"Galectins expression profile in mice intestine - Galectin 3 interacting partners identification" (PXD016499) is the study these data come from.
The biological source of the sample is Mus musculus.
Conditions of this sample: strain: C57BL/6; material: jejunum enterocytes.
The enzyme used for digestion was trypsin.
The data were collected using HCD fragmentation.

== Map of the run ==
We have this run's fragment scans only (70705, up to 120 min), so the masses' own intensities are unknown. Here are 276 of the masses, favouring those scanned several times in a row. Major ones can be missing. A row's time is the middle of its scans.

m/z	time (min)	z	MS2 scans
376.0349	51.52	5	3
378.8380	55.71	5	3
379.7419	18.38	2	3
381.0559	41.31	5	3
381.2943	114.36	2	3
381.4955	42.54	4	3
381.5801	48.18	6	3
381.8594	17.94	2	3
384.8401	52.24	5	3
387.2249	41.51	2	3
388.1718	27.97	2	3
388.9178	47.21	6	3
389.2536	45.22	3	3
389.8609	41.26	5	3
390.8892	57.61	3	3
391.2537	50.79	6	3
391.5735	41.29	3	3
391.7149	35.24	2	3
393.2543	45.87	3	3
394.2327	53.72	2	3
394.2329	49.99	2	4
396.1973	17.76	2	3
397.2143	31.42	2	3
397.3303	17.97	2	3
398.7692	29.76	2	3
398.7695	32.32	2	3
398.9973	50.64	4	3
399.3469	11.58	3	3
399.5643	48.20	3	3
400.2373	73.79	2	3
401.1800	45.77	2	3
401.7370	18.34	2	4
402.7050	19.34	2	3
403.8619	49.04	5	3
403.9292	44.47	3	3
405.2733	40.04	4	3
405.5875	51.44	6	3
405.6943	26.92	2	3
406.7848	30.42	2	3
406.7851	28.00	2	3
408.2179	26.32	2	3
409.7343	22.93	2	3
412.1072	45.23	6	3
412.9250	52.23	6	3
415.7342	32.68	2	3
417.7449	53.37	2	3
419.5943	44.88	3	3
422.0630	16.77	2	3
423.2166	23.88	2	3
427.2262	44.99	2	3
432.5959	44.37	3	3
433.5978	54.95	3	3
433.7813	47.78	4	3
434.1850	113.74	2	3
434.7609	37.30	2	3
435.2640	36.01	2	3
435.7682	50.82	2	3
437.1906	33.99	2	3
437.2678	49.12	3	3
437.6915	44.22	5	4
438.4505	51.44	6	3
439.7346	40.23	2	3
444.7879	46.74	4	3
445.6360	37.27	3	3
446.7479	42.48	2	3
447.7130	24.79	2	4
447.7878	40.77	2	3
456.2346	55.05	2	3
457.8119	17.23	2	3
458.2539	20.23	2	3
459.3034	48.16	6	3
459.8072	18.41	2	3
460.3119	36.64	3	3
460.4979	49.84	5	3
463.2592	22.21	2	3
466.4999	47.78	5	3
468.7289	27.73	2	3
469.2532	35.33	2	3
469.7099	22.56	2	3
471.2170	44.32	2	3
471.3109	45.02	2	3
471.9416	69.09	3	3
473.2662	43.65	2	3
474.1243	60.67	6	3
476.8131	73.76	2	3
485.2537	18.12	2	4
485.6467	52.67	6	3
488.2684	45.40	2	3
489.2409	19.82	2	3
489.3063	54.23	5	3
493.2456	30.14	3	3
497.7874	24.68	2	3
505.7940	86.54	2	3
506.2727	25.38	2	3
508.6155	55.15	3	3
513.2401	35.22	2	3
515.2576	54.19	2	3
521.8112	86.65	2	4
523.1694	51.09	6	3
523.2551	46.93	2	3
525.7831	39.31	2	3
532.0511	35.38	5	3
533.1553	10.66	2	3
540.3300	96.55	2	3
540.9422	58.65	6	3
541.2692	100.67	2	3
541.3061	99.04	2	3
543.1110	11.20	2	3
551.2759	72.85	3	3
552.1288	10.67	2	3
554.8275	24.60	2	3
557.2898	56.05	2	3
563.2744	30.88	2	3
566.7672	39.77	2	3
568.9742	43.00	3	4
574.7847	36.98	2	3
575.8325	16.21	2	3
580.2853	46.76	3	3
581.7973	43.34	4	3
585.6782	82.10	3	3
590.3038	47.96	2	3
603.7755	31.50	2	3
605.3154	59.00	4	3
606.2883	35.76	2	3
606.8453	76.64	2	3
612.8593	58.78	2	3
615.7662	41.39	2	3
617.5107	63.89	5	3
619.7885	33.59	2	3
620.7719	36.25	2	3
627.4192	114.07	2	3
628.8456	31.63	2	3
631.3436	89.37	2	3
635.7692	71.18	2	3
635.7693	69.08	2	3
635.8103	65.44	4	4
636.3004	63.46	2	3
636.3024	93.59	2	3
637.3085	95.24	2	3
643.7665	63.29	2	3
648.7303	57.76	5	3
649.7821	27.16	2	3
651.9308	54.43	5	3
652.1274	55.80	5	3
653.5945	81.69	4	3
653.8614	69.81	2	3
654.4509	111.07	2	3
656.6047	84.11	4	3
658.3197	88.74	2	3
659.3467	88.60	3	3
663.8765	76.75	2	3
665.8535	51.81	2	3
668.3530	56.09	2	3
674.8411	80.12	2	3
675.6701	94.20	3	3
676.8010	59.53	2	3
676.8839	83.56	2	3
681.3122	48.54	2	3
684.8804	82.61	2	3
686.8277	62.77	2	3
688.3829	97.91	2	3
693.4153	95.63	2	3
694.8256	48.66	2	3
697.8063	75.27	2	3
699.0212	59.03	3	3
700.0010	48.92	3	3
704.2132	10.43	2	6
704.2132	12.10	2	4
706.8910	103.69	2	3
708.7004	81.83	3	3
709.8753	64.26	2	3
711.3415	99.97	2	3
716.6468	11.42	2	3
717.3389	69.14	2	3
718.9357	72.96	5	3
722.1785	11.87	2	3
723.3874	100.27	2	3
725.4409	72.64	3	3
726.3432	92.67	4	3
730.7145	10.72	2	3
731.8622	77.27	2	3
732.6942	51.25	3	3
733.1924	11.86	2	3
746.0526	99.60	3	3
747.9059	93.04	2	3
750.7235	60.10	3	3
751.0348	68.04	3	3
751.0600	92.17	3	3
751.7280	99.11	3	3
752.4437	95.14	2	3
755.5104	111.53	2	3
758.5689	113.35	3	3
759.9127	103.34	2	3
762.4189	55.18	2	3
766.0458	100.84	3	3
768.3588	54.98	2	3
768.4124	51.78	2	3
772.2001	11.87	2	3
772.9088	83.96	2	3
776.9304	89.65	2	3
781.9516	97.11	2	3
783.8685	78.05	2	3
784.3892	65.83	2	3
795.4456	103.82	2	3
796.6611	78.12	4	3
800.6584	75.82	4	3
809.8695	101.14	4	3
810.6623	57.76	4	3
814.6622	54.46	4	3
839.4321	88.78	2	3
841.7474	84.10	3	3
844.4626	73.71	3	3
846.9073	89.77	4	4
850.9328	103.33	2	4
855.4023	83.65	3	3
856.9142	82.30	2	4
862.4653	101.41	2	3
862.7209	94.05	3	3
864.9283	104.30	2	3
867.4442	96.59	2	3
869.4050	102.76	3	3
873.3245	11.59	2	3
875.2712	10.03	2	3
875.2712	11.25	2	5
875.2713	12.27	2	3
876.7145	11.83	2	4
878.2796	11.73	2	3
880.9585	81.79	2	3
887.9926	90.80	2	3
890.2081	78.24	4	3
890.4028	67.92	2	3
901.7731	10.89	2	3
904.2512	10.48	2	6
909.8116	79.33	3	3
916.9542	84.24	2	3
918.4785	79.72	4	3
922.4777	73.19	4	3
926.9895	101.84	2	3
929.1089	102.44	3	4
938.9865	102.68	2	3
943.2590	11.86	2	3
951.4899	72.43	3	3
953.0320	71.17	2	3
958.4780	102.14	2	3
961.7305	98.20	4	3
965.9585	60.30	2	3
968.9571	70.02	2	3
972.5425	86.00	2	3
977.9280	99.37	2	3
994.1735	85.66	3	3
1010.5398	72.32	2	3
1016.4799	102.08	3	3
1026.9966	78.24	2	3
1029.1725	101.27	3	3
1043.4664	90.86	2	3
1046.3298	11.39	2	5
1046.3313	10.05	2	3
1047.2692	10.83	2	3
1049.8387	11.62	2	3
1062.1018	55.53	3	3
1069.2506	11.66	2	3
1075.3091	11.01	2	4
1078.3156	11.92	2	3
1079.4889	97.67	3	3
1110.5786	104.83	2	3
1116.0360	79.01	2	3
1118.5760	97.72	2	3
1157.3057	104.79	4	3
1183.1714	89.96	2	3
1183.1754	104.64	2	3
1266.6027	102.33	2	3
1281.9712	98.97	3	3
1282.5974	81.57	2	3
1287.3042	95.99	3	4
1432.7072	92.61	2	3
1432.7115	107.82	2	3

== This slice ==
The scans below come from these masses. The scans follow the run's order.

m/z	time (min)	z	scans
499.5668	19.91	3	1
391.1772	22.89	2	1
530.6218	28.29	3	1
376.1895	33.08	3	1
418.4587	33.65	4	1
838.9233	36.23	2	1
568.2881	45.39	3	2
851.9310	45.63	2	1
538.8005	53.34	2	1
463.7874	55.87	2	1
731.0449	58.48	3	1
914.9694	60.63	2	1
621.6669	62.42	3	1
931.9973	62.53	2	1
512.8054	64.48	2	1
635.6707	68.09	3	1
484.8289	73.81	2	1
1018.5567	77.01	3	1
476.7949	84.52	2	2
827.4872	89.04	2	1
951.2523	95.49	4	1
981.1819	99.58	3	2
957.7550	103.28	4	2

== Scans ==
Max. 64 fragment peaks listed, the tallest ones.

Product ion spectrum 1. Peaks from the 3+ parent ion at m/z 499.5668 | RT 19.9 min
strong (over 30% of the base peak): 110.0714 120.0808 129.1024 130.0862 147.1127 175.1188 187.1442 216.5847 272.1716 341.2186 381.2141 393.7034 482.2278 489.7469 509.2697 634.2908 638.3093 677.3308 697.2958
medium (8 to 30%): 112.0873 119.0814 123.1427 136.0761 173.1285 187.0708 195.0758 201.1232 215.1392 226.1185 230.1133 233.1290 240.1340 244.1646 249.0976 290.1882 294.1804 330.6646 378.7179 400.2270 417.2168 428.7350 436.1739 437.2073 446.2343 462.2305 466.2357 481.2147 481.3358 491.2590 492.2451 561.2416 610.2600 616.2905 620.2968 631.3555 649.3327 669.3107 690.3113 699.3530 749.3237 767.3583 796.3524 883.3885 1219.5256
Marked peaks:
mz,ion
120.0808,F immonium
129.1024,y1-18
130.0862,y1-17
147.1127,y1
230.1133,b2
294.1804,y2
381.2141,y3
491.2590,y4-18
492.2451,y4-17
509.2697,y4
561.2416,y9-18^2
616.2905,b5
620.2968,y5-18
634.2908,y10^2
638.3093,y5
767.3583,y6
First choice: TQKEENEEQSFK
Confidence: confident, 99%

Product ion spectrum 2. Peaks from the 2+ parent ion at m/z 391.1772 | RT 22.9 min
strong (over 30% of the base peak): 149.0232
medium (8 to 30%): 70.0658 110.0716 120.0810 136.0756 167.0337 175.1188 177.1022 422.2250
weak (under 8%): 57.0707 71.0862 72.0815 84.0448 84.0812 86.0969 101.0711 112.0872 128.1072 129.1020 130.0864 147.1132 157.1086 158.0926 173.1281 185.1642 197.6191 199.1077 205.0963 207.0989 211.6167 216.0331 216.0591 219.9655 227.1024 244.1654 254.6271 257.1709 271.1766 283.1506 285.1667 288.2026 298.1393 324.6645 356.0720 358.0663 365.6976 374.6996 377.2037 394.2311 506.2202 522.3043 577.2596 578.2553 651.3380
Marked peaks:
mz,ion
84.0448,E-18 immonium
112.0872,R-17 immonium
120.0810,F immonium
157.1086,y1-18
158.0926,y1-17
175.1188,y1
177.1022,a2
205.0963,b2
506.2202,y4
577.2596,y5
First choice: GFADSER
Confidence: fairly confident, 85%

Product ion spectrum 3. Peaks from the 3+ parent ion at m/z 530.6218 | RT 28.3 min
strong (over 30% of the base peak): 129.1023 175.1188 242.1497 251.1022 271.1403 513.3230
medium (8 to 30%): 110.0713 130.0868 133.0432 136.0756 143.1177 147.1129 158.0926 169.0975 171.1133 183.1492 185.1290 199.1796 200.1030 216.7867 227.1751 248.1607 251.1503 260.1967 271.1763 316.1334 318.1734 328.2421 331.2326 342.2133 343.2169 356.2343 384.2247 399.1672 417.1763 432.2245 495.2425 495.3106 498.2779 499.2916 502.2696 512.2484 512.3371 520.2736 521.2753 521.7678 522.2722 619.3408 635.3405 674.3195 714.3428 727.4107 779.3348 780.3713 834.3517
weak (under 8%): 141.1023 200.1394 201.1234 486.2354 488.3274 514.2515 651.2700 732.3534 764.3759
Marked peaks:
mz,ion
110.0713,H immonium
158.0926,y1-17
175.1188,y1
242.1497,int(LGA)
318.1734,y5^2
432.2245,y7^2
498.2779,y4
499.2916,b5
635.3405,y5
727.4107,b7
764.3759,y6
First choice: RLGATIDVEHSHVR
Confidence: fairly confident, 90%

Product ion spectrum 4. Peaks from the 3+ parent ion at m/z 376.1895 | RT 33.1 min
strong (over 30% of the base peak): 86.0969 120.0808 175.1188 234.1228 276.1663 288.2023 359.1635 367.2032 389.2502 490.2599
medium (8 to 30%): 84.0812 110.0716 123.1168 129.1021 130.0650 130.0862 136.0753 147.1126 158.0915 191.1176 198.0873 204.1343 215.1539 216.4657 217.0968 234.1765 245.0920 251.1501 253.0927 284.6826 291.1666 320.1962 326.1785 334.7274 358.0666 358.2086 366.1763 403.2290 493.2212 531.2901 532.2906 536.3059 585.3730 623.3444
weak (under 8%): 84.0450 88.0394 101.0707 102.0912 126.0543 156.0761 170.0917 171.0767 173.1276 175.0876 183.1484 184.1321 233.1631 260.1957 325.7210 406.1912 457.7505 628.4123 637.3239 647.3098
Marked peaks:
mz,ion
84.0450,E-18 immonium
120.0808,F immonium
136.0753,Y immonium
158.0915,y1-17
173.1276,a2
175.1188,y1
493.2212,b4
647.3098,b6
First choice: TVYEGPFASR
Confidence: tentative, 55%

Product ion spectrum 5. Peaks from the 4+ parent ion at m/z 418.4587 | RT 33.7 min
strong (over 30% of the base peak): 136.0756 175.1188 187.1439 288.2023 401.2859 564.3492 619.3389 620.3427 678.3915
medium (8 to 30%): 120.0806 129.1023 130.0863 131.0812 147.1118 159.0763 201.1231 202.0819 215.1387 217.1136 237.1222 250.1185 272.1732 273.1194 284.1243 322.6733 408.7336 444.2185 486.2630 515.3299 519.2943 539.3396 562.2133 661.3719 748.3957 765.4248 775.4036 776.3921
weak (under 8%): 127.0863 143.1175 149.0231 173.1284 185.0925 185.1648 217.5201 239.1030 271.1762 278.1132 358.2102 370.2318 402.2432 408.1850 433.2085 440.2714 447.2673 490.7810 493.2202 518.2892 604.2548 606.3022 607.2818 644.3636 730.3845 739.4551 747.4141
Marked peaks:
mz,ion
127.0863,a1
129.1023,y1-18
130.0863,y1-17
136.0756,Y immonium
147.1118,y1
284.1243,b2
370.2318,y6^2
440.2714,y3
447.2673,y8^2
490.7810,y9^2
539.3396,y4
562.2133,b4
739.4551,y6
First choice: (+26)-QEYDESGPSIVHRK
Confidence: tentative, 40%

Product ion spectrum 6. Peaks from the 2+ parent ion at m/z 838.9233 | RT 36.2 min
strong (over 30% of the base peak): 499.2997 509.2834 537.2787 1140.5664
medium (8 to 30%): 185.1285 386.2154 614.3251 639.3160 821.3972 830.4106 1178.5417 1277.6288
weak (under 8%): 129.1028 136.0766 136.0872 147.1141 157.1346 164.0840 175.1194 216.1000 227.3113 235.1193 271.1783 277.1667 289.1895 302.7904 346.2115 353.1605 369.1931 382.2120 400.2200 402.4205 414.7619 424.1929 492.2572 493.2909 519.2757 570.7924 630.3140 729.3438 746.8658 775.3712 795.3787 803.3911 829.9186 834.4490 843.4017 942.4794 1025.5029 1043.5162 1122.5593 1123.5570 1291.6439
Marked peaks:
mz,ion
157.1346,a2
175.1194,y1
185.1285,b2
216.1000,int(SQ)
235.1193,int(HP)
353.1605,int(SQH)
369.1931,y3-17
382.2120,b4-18
386.2154,y3
400.2200,b4
499.2997,y4
509.2834,a5
519.2757,b5-18
537.2787,b5
570.7924,y10^2
614.3251,y5
630.3140,y11-18^2
639.3160,y11^2
729.3438,y6
746.8658,y13^2
829.9186,precursor-18^2
830.4106,precursor-17^2
834.4490,b8
843.4017,y7
942.4794,y8
1025.5029,y9-18
1043.5162,y9
1122.5593,y10-18
1140.5664,y10
1178.5417,b11
1277.6288,y11
1291.6439,b12
First choice: ALSQHPTVNDDLPNR
Confidence: confident, 99%

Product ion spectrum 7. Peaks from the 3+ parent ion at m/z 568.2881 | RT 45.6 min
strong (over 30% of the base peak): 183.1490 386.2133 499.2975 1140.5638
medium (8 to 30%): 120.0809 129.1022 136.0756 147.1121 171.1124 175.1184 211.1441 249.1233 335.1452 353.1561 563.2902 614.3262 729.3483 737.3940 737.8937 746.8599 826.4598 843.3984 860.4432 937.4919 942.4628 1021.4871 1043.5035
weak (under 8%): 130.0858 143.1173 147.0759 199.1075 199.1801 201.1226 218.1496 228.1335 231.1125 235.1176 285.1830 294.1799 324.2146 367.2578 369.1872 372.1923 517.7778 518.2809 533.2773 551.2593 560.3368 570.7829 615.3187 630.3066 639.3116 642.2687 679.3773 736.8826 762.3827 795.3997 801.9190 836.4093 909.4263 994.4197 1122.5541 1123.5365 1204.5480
Relative to scan 6, the neutral mass is about 26.01 Da heavier. The peaks in common include that scan's y6, y7, y8, y9, y10, y10^2, y11^2 and y13^2. Shifted by that mass: scan 6's b2 to 211.1441, b5 to 563.2902, b11 to 1204.5480.
Marked peaks:
mz,ion
171.1124,int(PT-28)
175.1184,y1
183.1490,a2
199.1075,int(PT)
201.1226,int(LS)
211.1441,b2
235.1176,int(HP)
335.1452,int(SQH-18)
353.1561,int(SQH)
369.1872,y3-17
372.1923,b7-18^2
386.2133,y3
499.2975,y4
563.2902,b5
570.7829,y10^2
614.3262,y5
630.3066,y11-18^2
639.3116,y11^2
642.2687,int(PTVNDD)
729.3483,y6
746.8599,y13^2
843.3984,y7
942.4628,y8
1043.5035,y9
1122.5541,y10-18
1123.5365,y10-17
1140.5638,y10
1204.5480,b11
First choice: (+26)-ALSQHPTVNDDLPNR
Confidence: fairly confident, 85%

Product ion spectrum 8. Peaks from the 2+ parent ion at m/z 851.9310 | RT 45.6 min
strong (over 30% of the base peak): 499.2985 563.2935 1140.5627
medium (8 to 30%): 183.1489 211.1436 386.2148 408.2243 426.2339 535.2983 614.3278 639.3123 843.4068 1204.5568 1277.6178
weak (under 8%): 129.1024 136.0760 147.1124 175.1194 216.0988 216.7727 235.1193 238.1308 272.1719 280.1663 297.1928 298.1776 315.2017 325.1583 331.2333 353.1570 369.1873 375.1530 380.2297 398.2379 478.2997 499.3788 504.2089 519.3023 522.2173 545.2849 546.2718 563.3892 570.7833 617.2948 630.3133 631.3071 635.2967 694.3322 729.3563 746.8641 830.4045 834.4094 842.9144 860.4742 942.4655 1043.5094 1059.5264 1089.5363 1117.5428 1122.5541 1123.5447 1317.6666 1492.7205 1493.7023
The same neutral mass as scan 7, in a different charge state and at about the same time. Shared peaks include that scan's y6, y7, y8, y9, y10, y10^2, y11^2 and y13^2.
Marked peaks:
mz,ion
175.1194,y1
183.1489,a2
211.1436,b2
216.0988,int(SQ)
235.1193,int(HP)
280.1663,b3-18
298.1776,b3
353.1570,int(SQH)
369.1873,y3-17
386.2148,y3
398.2379,a4
408.2243,b4-18
426.2339,b4
499.2985,y4
535.2983,a5
545.2849,b5-18
546.2718,b5-17
563.2935,b5
570.7833,y10^2
614.3278,y5
630.3133,y11-18^2
639.3123,y11^2
694.3322,y12-18^2
729.3563,y6
746.8641,y13^2
842.9144,precursor-18^2
843.4068,y7
860.4742,b8
942.4655,y8
1043.5094,y9
1089.5363,b10
1122.5541,y10-18
1123.5447,y10-17
1140.5627,y10
1204.5568,b11
1277.6178,y11
1317.6666,b12
1492.7205,y13
First choice: (+26)-ALSQHPTVNDDLPNR
Confidence: fairly confident, 85%

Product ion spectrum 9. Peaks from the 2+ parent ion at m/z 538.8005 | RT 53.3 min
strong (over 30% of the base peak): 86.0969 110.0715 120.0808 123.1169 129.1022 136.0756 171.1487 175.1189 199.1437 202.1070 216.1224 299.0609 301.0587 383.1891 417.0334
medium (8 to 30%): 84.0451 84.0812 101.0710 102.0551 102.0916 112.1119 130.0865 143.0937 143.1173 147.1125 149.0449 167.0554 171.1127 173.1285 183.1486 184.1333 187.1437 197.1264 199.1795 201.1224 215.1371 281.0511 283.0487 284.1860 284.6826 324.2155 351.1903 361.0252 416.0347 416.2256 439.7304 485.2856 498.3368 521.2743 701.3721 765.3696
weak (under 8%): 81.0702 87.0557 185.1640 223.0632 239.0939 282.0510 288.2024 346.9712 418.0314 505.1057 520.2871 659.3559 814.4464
Marked peaks:
mz,ion
84.0451,Q-17 immonium
86.0969,L/I immonium
101.0710,Q immonium
120.0808,F immonium
171.1487,a2
175.1189,y1
199.1437,b2
351.1903,y6-64^2
383.1891,y6^2
439.7304,y7^2
701.3721,y6-64
765.3696,y6
First choice: VVLPM(ox)QFAR
Confidence: fairly confident, 95%

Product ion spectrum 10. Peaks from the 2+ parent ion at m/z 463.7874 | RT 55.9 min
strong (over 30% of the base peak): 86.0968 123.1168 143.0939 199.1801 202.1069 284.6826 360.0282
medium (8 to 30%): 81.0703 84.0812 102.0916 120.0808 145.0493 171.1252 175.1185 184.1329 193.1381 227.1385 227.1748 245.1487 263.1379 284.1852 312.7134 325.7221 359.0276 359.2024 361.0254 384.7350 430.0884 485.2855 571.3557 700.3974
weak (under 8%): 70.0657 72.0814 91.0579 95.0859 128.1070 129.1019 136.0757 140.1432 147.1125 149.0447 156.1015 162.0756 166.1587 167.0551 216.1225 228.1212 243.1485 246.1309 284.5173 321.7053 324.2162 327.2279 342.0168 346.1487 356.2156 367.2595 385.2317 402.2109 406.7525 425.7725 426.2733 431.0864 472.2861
Marked peaks:
mz,ion
70.0657,P immonium
72.0814,V immonium
86.0968,L/I immonium
175.1185,y1
199.1801,a2
227.1748,b2
356.2156,b3
359.2024,y3
472.2861,y4
571.3557,y5
700.3974,y6
First choice: LLEVIPSR
Confidence: confident, 99%

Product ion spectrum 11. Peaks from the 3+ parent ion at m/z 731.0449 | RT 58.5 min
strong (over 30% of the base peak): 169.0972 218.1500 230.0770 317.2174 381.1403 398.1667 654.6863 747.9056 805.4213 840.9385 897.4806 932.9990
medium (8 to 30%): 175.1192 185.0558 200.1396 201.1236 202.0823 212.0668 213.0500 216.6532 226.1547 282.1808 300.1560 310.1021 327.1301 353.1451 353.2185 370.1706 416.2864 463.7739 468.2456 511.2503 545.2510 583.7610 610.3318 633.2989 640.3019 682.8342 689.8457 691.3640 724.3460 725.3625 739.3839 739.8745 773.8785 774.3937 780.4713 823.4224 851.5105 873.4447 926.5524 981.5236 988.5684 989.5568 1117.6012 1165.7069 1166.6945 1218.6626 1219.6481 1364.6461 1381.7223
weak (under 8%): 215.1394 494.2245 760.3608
Marked peaks:
mz,ion
169.0972,int(PA)
200.1396,y2-18
201.1236,y2-17
202.0823,a2
212.0668,b2-18
213.0500,b2-17
218.1500,y2
230.0770,b2
282.1808,int(PAI)
300.1560,int(IAD)
310.1021,b3-17
317.2174,y3
327.1301,b3
353.2185,int(PAIA)
370.1706,a4
381.1403,b4-17
398.1667,b4
416.2864,y4
468.2456,int(PAIAD)
494.2245,b5-17
511.2503,b5
654.6863,y18^3
691.3640,y12^2
725.3625,precursor-17^3
747.9056,y13^2
780.4713,y7
805.4213,y14^2
840.9385,y15^2
851.5105,y8
897.4806,y16^2
932.9990,y17^2
981.5236,y18^2
988.5684,y9
1117.6012,y10
1218.6626,y11
1381.7223,y12
First choice: DNPAIADIYTEHAHQVVVAK
Confidence: confident, 99%

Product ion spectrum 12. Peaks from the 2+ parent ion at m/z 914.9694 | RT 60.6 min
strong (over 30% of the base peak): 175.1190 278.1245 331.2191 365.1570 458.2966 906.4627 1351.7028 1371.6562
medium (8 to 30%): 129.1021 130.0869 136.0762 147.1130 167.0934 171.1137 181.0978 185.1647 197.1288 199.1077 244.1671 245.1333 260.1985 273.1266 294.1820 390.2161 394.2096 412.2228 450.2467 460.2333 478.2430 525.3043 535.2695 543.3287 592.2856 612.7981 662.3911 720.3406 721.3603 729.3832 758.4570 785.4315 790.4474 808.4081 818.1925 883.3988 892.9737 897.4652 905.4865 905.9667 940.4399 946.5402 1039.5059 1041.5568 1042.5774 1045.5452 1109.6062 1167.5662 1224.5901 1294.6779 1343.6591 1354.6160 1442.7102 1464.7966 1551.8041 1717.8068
Marked peaks: nothing assigned
First choice: none found

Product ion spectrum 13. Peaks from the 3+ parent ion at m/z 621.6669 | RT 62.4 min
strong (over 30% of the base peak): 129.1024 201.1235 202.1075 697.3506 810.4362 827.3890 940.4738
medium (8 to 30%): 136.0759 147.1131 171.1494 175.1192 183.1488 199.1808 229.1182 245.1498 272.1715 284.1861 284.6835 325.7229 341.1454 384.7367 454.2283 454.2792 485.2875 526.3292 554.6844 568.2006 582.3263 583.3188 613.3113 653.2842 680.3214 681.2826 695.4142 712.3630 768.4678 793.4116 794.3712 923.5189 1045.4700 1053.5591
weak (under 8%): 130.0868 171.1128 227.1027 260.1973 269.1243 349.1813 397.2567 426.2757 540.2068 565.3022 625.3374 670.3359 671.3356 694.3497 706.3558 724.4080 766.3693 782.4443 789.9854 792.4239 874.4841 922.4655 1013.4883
Marked peaks:
mz,ion
129.1024,y1-18
130.0868,y1-17
147.1131,y1
201.1235,a2
227.1027,int(PE)
229.1182,b2
260.1973,y2
341.1454,int(PEN)
349.1813,b6^2
397.2567,y3
454.2283,int(PENI)
454.2792,y4
565.3022,b5-18
680.3214,b6-17
694.3497,y6-18
697.3506,b6
712.3630,y6
782.4443,a7
792.4239,b7-18
793.4116,b7-17
810.4362,b7
827.3890,y7
874.4841,y15^2
922.4655,y8-18
923.5189,b8
940.4738,y8
1053.5591,y9
First choice: DLKPENILLDEEGHIK
Confidence: confident, 99%

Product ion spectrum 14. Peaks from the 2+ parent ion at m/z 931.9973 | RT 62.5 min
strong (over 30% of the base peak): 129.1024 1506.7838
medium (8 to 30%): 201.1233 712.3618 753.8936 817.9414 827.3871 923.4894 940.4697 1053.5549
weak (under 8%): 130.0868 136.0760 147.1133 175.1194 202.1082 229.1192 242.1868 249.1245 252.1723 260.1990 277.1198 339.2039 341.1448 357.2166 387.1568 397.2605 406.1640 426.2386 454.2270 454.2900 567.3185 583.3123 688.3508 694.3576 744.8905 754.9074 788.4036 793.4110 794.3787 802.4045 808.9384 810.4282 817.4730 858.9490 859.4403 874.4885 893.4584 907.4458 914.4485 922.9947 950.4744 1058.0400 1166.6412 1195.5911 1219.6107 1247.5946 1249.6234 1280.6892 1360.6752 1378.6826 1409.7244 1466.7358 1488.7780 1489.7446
The same neutral mass as scan 13, at another charge and at about the same time. Shared peaks include that scan's y1, y2, y3, y6, y7, y8, y9 and y15^2.
Marked peaks:
mz,ion
129.1024,y1-18
130.0868,y1-17
147.1133,y1
201.1233,a2
229.1192,b2
242.1868,y2-18
260.1990,y2
339.2039,b3-18
341.1448,int(PEN)
357.2166,b3
397.2605,y3
567.3185,b10-18^2
583.3123,b5
694.3576,y6-18
712.3618,y6
744.8905,y13-18^2
753.8936,y13^2
793.4110,b7-17
802.4045,b14^2
808.9384,y14-18^2
810.4282,b7
817.9414,y14^2
827.3871,y7
858.9490,b15^2
874.4885,y15^2
922.9947,precursor-18^2
923.4894,precursor-17^2
940.4697,y8
1053.5549,y9
1166.6412,y10
1280.6892,b11
1409.7244,b12
1466.7358,b13
1488.7780,y13-18
1489.7446,y13-17
1506.7838,y13
First choice: DLKPENILLDEEGHIK
Confidence: confident, 99%

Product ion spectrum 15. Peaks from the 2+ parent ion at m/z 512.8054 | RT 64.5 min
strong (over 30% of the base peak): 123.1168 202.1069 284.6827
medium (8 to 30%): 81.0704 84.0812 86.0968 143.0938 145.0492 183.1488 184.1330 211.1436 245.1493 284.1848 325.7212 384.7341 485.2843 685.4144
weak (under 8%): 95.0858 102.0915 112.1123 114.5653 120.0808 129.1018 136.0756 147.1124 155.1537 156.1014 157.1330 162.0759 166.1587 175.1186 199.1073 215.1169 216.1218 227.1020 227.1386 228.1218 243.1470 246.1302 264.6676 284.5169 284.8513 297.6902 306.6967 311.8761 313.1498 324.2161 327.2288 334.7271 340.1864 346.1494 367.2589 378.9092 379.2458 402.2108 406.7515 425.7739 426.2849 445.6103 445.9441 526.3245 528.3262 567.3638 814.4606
Marked peaks:
mz,ion
86.0968,L/I immonium
175.1186,y1
183.1488,a2
211.1436,b2
340.1864,b3
685.4144,y5
814.4606,y6
First choice: LPETPRRR
Confidence: leaning, 80%

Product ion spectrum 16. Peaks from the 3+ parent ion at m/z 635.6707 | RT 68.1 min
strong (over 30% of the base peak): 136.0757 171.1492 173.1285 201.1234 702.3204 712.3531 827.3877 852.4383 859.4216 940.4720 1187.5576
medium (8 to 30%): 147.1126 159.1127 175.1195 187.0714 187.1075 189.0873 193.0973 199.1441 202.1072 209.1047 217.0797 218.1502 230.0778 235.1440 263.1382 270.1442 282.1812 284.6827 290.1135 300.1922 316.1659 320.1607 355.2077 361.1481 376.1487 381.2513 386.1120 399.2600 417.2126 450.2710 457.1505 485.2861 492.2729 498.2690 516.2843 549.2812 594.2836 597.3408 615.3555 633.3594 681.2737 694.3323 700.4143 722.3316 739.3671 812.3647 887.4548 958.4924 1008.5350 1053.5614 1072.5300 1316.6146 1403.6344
Marked peaks:
mz,ion
147.1126,y1
712.3531,y6
722.3316,b6-17
739.3671,b6
827.3877,y7
852.4383,b7
940.4720,y8
1053.5614,y9
First choice: (ac)-DLKPENILLDEEGHIK
Confidence: doubtful, 30%

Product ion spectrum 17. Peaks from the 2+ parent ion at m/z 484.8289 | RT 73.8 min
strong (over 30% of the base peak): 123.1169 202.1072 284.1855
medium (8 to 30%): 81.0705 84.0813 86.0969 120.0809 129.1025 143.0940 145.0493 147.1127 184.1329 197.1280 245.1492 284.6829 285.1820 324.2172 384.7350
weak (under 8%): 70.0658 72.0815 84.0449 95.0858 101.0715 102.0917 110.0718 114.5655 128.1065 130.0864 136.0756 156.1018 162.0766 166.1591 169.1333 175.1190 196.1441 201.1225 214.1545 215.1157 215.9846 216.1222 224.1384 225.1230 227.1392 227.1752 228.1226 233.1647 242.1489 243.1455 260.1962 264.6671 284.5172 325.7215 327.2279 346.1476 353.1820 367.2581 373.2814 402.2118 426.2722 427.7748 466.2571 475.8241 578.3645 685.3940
Marked peaks:
mz,ion
84.0449,Q-17 immonium
84.0813,K-17 immonium
86.0969,L/I immonium
101.0715,a1
129.1025,y1-18
130.0864,y1-17
147.1127,y1
214.1545,a2
224.1384,b2-18
225.1230,b2-17
242.1489,b2
260.1962,y2
353.1820,b3-17
373.2814,y3
466.2571,b4-17
475.8241,precursor-18^2
578.3645,b5-18
First choice: QLQLLLLK
Confidence: fairly confident, 90%

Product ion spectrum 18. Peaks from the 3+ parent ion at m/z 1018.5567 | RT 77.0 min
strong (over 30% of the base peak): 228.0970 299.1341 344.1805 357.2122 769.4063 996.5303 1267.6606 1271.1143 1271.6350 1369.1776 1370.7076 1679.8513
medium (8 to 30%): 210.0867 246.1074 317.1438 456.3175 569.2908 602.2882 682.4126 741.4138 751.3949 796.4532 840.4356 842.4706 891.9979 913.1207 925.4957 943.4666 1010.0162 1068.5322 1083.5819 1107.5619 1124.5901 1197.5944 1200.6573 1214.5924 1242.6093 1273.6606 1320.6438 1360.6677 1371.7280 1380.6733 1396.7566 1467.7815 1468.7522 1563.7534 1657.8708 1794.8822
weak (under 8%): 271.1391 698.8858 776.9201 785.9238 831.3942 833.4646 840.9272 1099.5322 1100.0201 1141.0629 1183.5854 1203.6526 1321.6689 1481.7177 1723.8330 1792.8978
Marked peaks:
mz,ion
456.3175,y4
682.4126,y6
698.8858,b12^2
776.9201,b14-18^2
785.9238,b14^2
796.4532,y7
833.4646,b15-18^2
842.4706,b15^2
891.9979,b16^2
925.4957,y8
996.5303,y9
1107.5619,y10-17
1124.5901,y10
1200.6573,b10
1657.8708,y15
First choice: IKKPLDFETQPVSSIVFQAENPEPLVK
Confidence: fairly confident, 90%

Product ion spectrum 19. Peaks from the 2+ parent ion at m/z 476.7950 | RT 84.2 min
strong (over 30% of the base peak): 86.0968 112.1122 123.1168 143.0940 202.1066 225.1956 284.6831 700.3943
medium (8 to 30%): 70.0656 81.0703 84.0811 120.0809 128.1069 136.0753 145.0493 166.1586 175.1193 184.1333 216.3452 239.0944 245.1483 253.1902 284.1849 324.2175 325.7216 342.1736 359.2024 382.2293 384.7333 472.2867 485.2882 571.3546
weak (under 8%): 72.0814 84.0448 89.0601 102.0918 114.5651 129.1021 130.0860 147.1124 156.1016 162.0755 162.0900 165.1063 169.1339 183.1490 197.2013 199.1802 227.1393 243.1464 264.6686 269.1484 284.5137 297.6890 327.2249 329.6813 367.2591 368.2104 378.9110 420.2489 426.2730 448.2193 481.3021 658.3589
Compared with scan 10, the neutral mass is about 26.02 Da heavier. The peaks in common include scan 10's y1, y3, y4, y5 and y6. Shifted by that mass: scan 10's b2 to 253.1902, b3 to 382.2293.
Marked peaks:
mz,ion
70.0656,P immonium
72.0814,V immonium
84.0448,E-18 immonium
86.0968,L/I immonium
112.1122,a1
175.1193,y1
225.1956,a2
253.1902,b2
342.1736,y3-17
359.2024,y3
382.2293,b3
472.2867,y4
481.3021,b4
571.3546,y5
700.3943,y6
First choice: (+26)-LLEVIPSR
Confidence: fairly confident, 85%

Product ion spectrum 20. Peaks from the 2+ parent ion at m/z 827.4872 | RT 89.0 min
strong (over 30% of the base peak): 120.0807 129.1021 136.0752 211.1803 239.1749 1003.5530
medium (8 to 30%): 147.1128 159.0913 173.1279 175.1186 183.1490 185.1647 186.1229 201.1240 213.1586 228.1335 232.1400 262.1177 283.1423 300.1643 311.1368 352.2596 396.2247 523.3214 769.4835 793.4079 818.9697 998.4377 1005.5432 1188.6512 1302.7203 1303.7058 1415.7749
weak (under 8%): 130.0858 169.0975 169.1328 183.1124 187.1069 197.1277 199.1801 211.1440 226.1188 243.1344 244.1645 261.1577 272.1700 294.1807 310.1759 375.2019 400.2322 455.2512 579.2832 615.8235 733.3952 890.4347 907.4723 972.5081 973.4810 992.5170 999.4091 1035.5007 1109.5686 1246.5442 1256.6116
Marked peaks:
mz,ion
120.0807,F immonium
175.1186,y1
183.1490,int(PI-28)
185.1647,int(VI-28)
186.1229,int(GK)
211.1440,int(PI)
211.1803,a2
213.1586,int(VI)
228.1335,int(IN)
239.1749,b2
261.1577,int(IF)
300.1643,int(NGK)
352.2596,b3
523.3214,b5
579.2832,y4
793.4079,y6
818.9697,precursor-17^2
1003.5530,y8
1188.6512,y10
1302.7203,y11
1415.7749,y12
First choice: (+26)-LVINGKPITIFQER
Confidence: leaning, 80%

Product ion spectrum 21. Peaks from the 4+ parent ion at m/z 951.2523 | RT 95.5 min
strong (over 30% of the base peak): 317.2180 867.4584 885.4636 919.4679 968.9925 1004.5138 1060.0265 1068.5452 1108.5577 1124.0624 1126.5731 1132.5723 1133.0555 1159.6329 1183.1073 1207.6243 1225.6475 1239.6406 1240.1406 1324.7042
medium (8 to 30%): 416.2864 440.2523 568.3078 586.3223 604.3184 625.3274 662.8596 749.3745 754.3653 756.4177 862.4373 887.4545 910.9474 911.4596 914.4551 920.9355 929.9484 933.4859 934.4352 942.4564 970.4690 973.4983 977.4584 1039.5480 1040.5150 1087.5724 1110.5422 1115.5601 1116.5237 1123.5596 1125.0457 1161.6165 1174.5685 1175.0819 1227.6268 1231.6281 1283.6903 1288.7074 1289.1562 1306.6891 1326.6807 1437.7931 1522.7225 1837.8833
Marked peaks:
mz,ion
317.2180,y3
416.2864,y4
440.2523,int(PGSVV)
568.3078,b7-18
586.3223,b7
625.3274,b8-18
756.4177,b9
862.4373,y14^2
867.4584,b10-18
885.4636,b10
910.9474,y15-17^2
919.4679,y15^2
968.9925,y16^2
1004.5138,y17^2
1039.5480,b12
1060.0265,y18-17^2
1068.5452,y18^2
1108.5577,b13-18
1123.5596,y19-18^2
1124.0624,y19-17^2
1126.5731,b13
1132.5723,y19^2
1159.6329,y10
1174.5685,y20-17^2
1183.1073,y20^2
1207.6243,b14-18
1225.6475,b14
1239.6406,y21^2
1240.1406,y21^2 M+1
1289.1562,y22^2
1306.6891,b15-18
1324.7042,b15
1437.7931,b16
First choice: IGTSGGIGLEPGSVVITQQAVNEC(cam)FKPEFEQIVLGK
Confidence: fairly confident, 90%

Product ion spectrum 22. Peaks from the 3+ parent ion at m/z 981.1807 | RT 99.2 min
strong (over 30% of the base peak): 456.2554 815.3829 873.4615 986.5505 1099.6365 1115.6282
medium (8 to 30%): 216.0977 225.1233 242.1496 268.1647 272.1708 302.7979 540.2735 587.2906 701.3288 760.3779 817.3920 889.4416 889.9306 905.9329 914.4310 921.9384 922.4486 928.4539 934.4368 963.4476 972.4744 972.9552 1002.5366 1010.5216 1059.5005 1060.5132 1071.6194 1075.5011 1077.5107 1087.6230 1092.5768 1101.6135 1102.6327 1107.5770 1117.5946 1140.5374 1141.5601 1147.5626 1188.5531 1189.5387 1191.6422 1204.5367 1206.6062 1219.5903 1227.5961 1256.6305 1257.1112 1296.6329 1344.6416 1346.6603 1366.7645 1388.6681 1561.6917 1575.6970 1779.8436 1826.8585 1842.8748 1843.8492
Marked peaks:
mz,ion
216.0977,int(TN)
268.1647,int(IPG)
272.1708,y2
456.2554,y4
540.2735,int(PGITNG)
587.2906,y5
701.3288,y6
760.3779,b6
815.3829,y7
873.4615,b7
921.9384,y17^2
928.4539,y8
986.5505,b8
1075.5011,y9
1099.6365,b9
1140.5374,y10-64
1147.5626,y21-17^2
1204.5367,y10
1296.6329,y12-64
1366.7645,b12
1575.6970,y14
1842.8748,y17
First choice: RVPFMELIIPGITNGVEM(ox)LNNMPSPR
Confidence: fairly confident, 90%

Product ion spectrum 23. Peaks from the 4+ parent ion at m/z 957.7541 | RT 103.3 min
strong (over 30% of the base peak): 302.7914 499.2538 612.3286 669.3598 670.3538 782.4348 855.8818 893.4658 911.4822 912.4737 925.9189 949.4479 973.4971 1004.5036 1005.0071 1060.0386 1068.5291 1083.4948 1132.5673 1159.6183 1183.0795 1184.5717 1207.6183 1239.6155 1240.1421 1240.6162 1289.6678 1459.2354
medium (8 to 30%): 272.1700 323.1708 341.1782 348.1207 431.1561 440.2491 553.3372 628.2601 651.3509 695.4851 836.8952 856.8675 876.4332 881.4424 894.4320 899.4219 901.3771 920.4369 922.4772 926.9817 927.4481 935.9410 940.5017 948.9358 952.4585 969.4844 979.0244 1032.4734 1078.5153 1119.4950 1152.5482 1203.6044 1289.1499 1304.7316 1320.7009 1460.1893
Marked peaks:
mz,ion
341.1782,int(PGSV)
440.2491,int(PGSVV)
499.2538,b6
612.3286,b7
651.3509,b8-18
669.3598,b8
782.4348,b9
893.4658,b10-18
911.4822,b10
1004.5036,y17^2
1005.0071,y17^2 M+1
1060.0386,y18-17^2
1068.5291,y18^2
1132.5673,y19^2
1159.6183,y10
1183.0795,y20^2
1239.6155,y21^2
1289.1499,y22^2
1459.2354,y26^2
First choice: (+26)-IGTSGGIGLEPGSVVITQQAVNEC(cam)FKPEFEQIVLGK
Confidence: doubtful, 30%

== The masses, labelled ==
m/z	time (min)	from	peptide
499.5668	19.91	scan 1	TQKEENEEQSFK
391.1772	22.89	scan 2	GFADSER
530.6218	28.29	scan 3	RLGATIDVEHSHVR
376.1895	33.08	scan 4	TVYEGPFASR (uncertain)
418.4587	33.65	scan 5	(+26)-QEYDESGPSIVHRK (only a guess)
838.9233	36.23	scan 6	ALSQHPTVNDDLPNR
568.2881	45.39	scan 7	(+26)-ALSQHPTVNDDLPNR
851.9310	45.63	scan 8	(+26)-ALSQHPTVNDDLPNR
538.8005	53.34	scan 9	VVLPM(ox)QFAR
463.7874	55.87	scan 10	LLEVIPSR
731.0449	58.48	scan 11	DNPAIADIYTEHAHQVVVAK
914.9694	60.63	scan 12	unlabelled
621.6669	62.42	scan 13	DLKPENILLDEEGHIK
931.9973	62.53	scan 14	DLKPENILLDEEGHIK
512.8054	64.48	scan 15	LPETPRRR (uncertain)
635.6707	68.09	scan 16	(ac)-DLKPENILLDEEGHIK (only a guess)
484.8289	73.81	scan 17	QLQLLLLK
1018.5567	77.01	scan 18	IKKPLDFETQPVSSIVFQAENPEPLVK
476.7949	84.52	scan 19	(+26)-LLEVIPSR
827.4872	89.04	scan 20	(+26)-LVINGKPITIFQER (uncertain)
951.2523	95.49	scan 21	IGTSGGIGLEPGSVVITQQAVNEC(cam)FKPEFEQIVLGK
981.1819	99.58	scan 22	RVPFMELIIPGITNGVEM(ox)LNNMPSPR
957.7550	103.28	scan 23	(+26)-IGTSGGIGLEPGSVVITQQAVNEC(cam)FKPEFEQIVLGK (only a guess)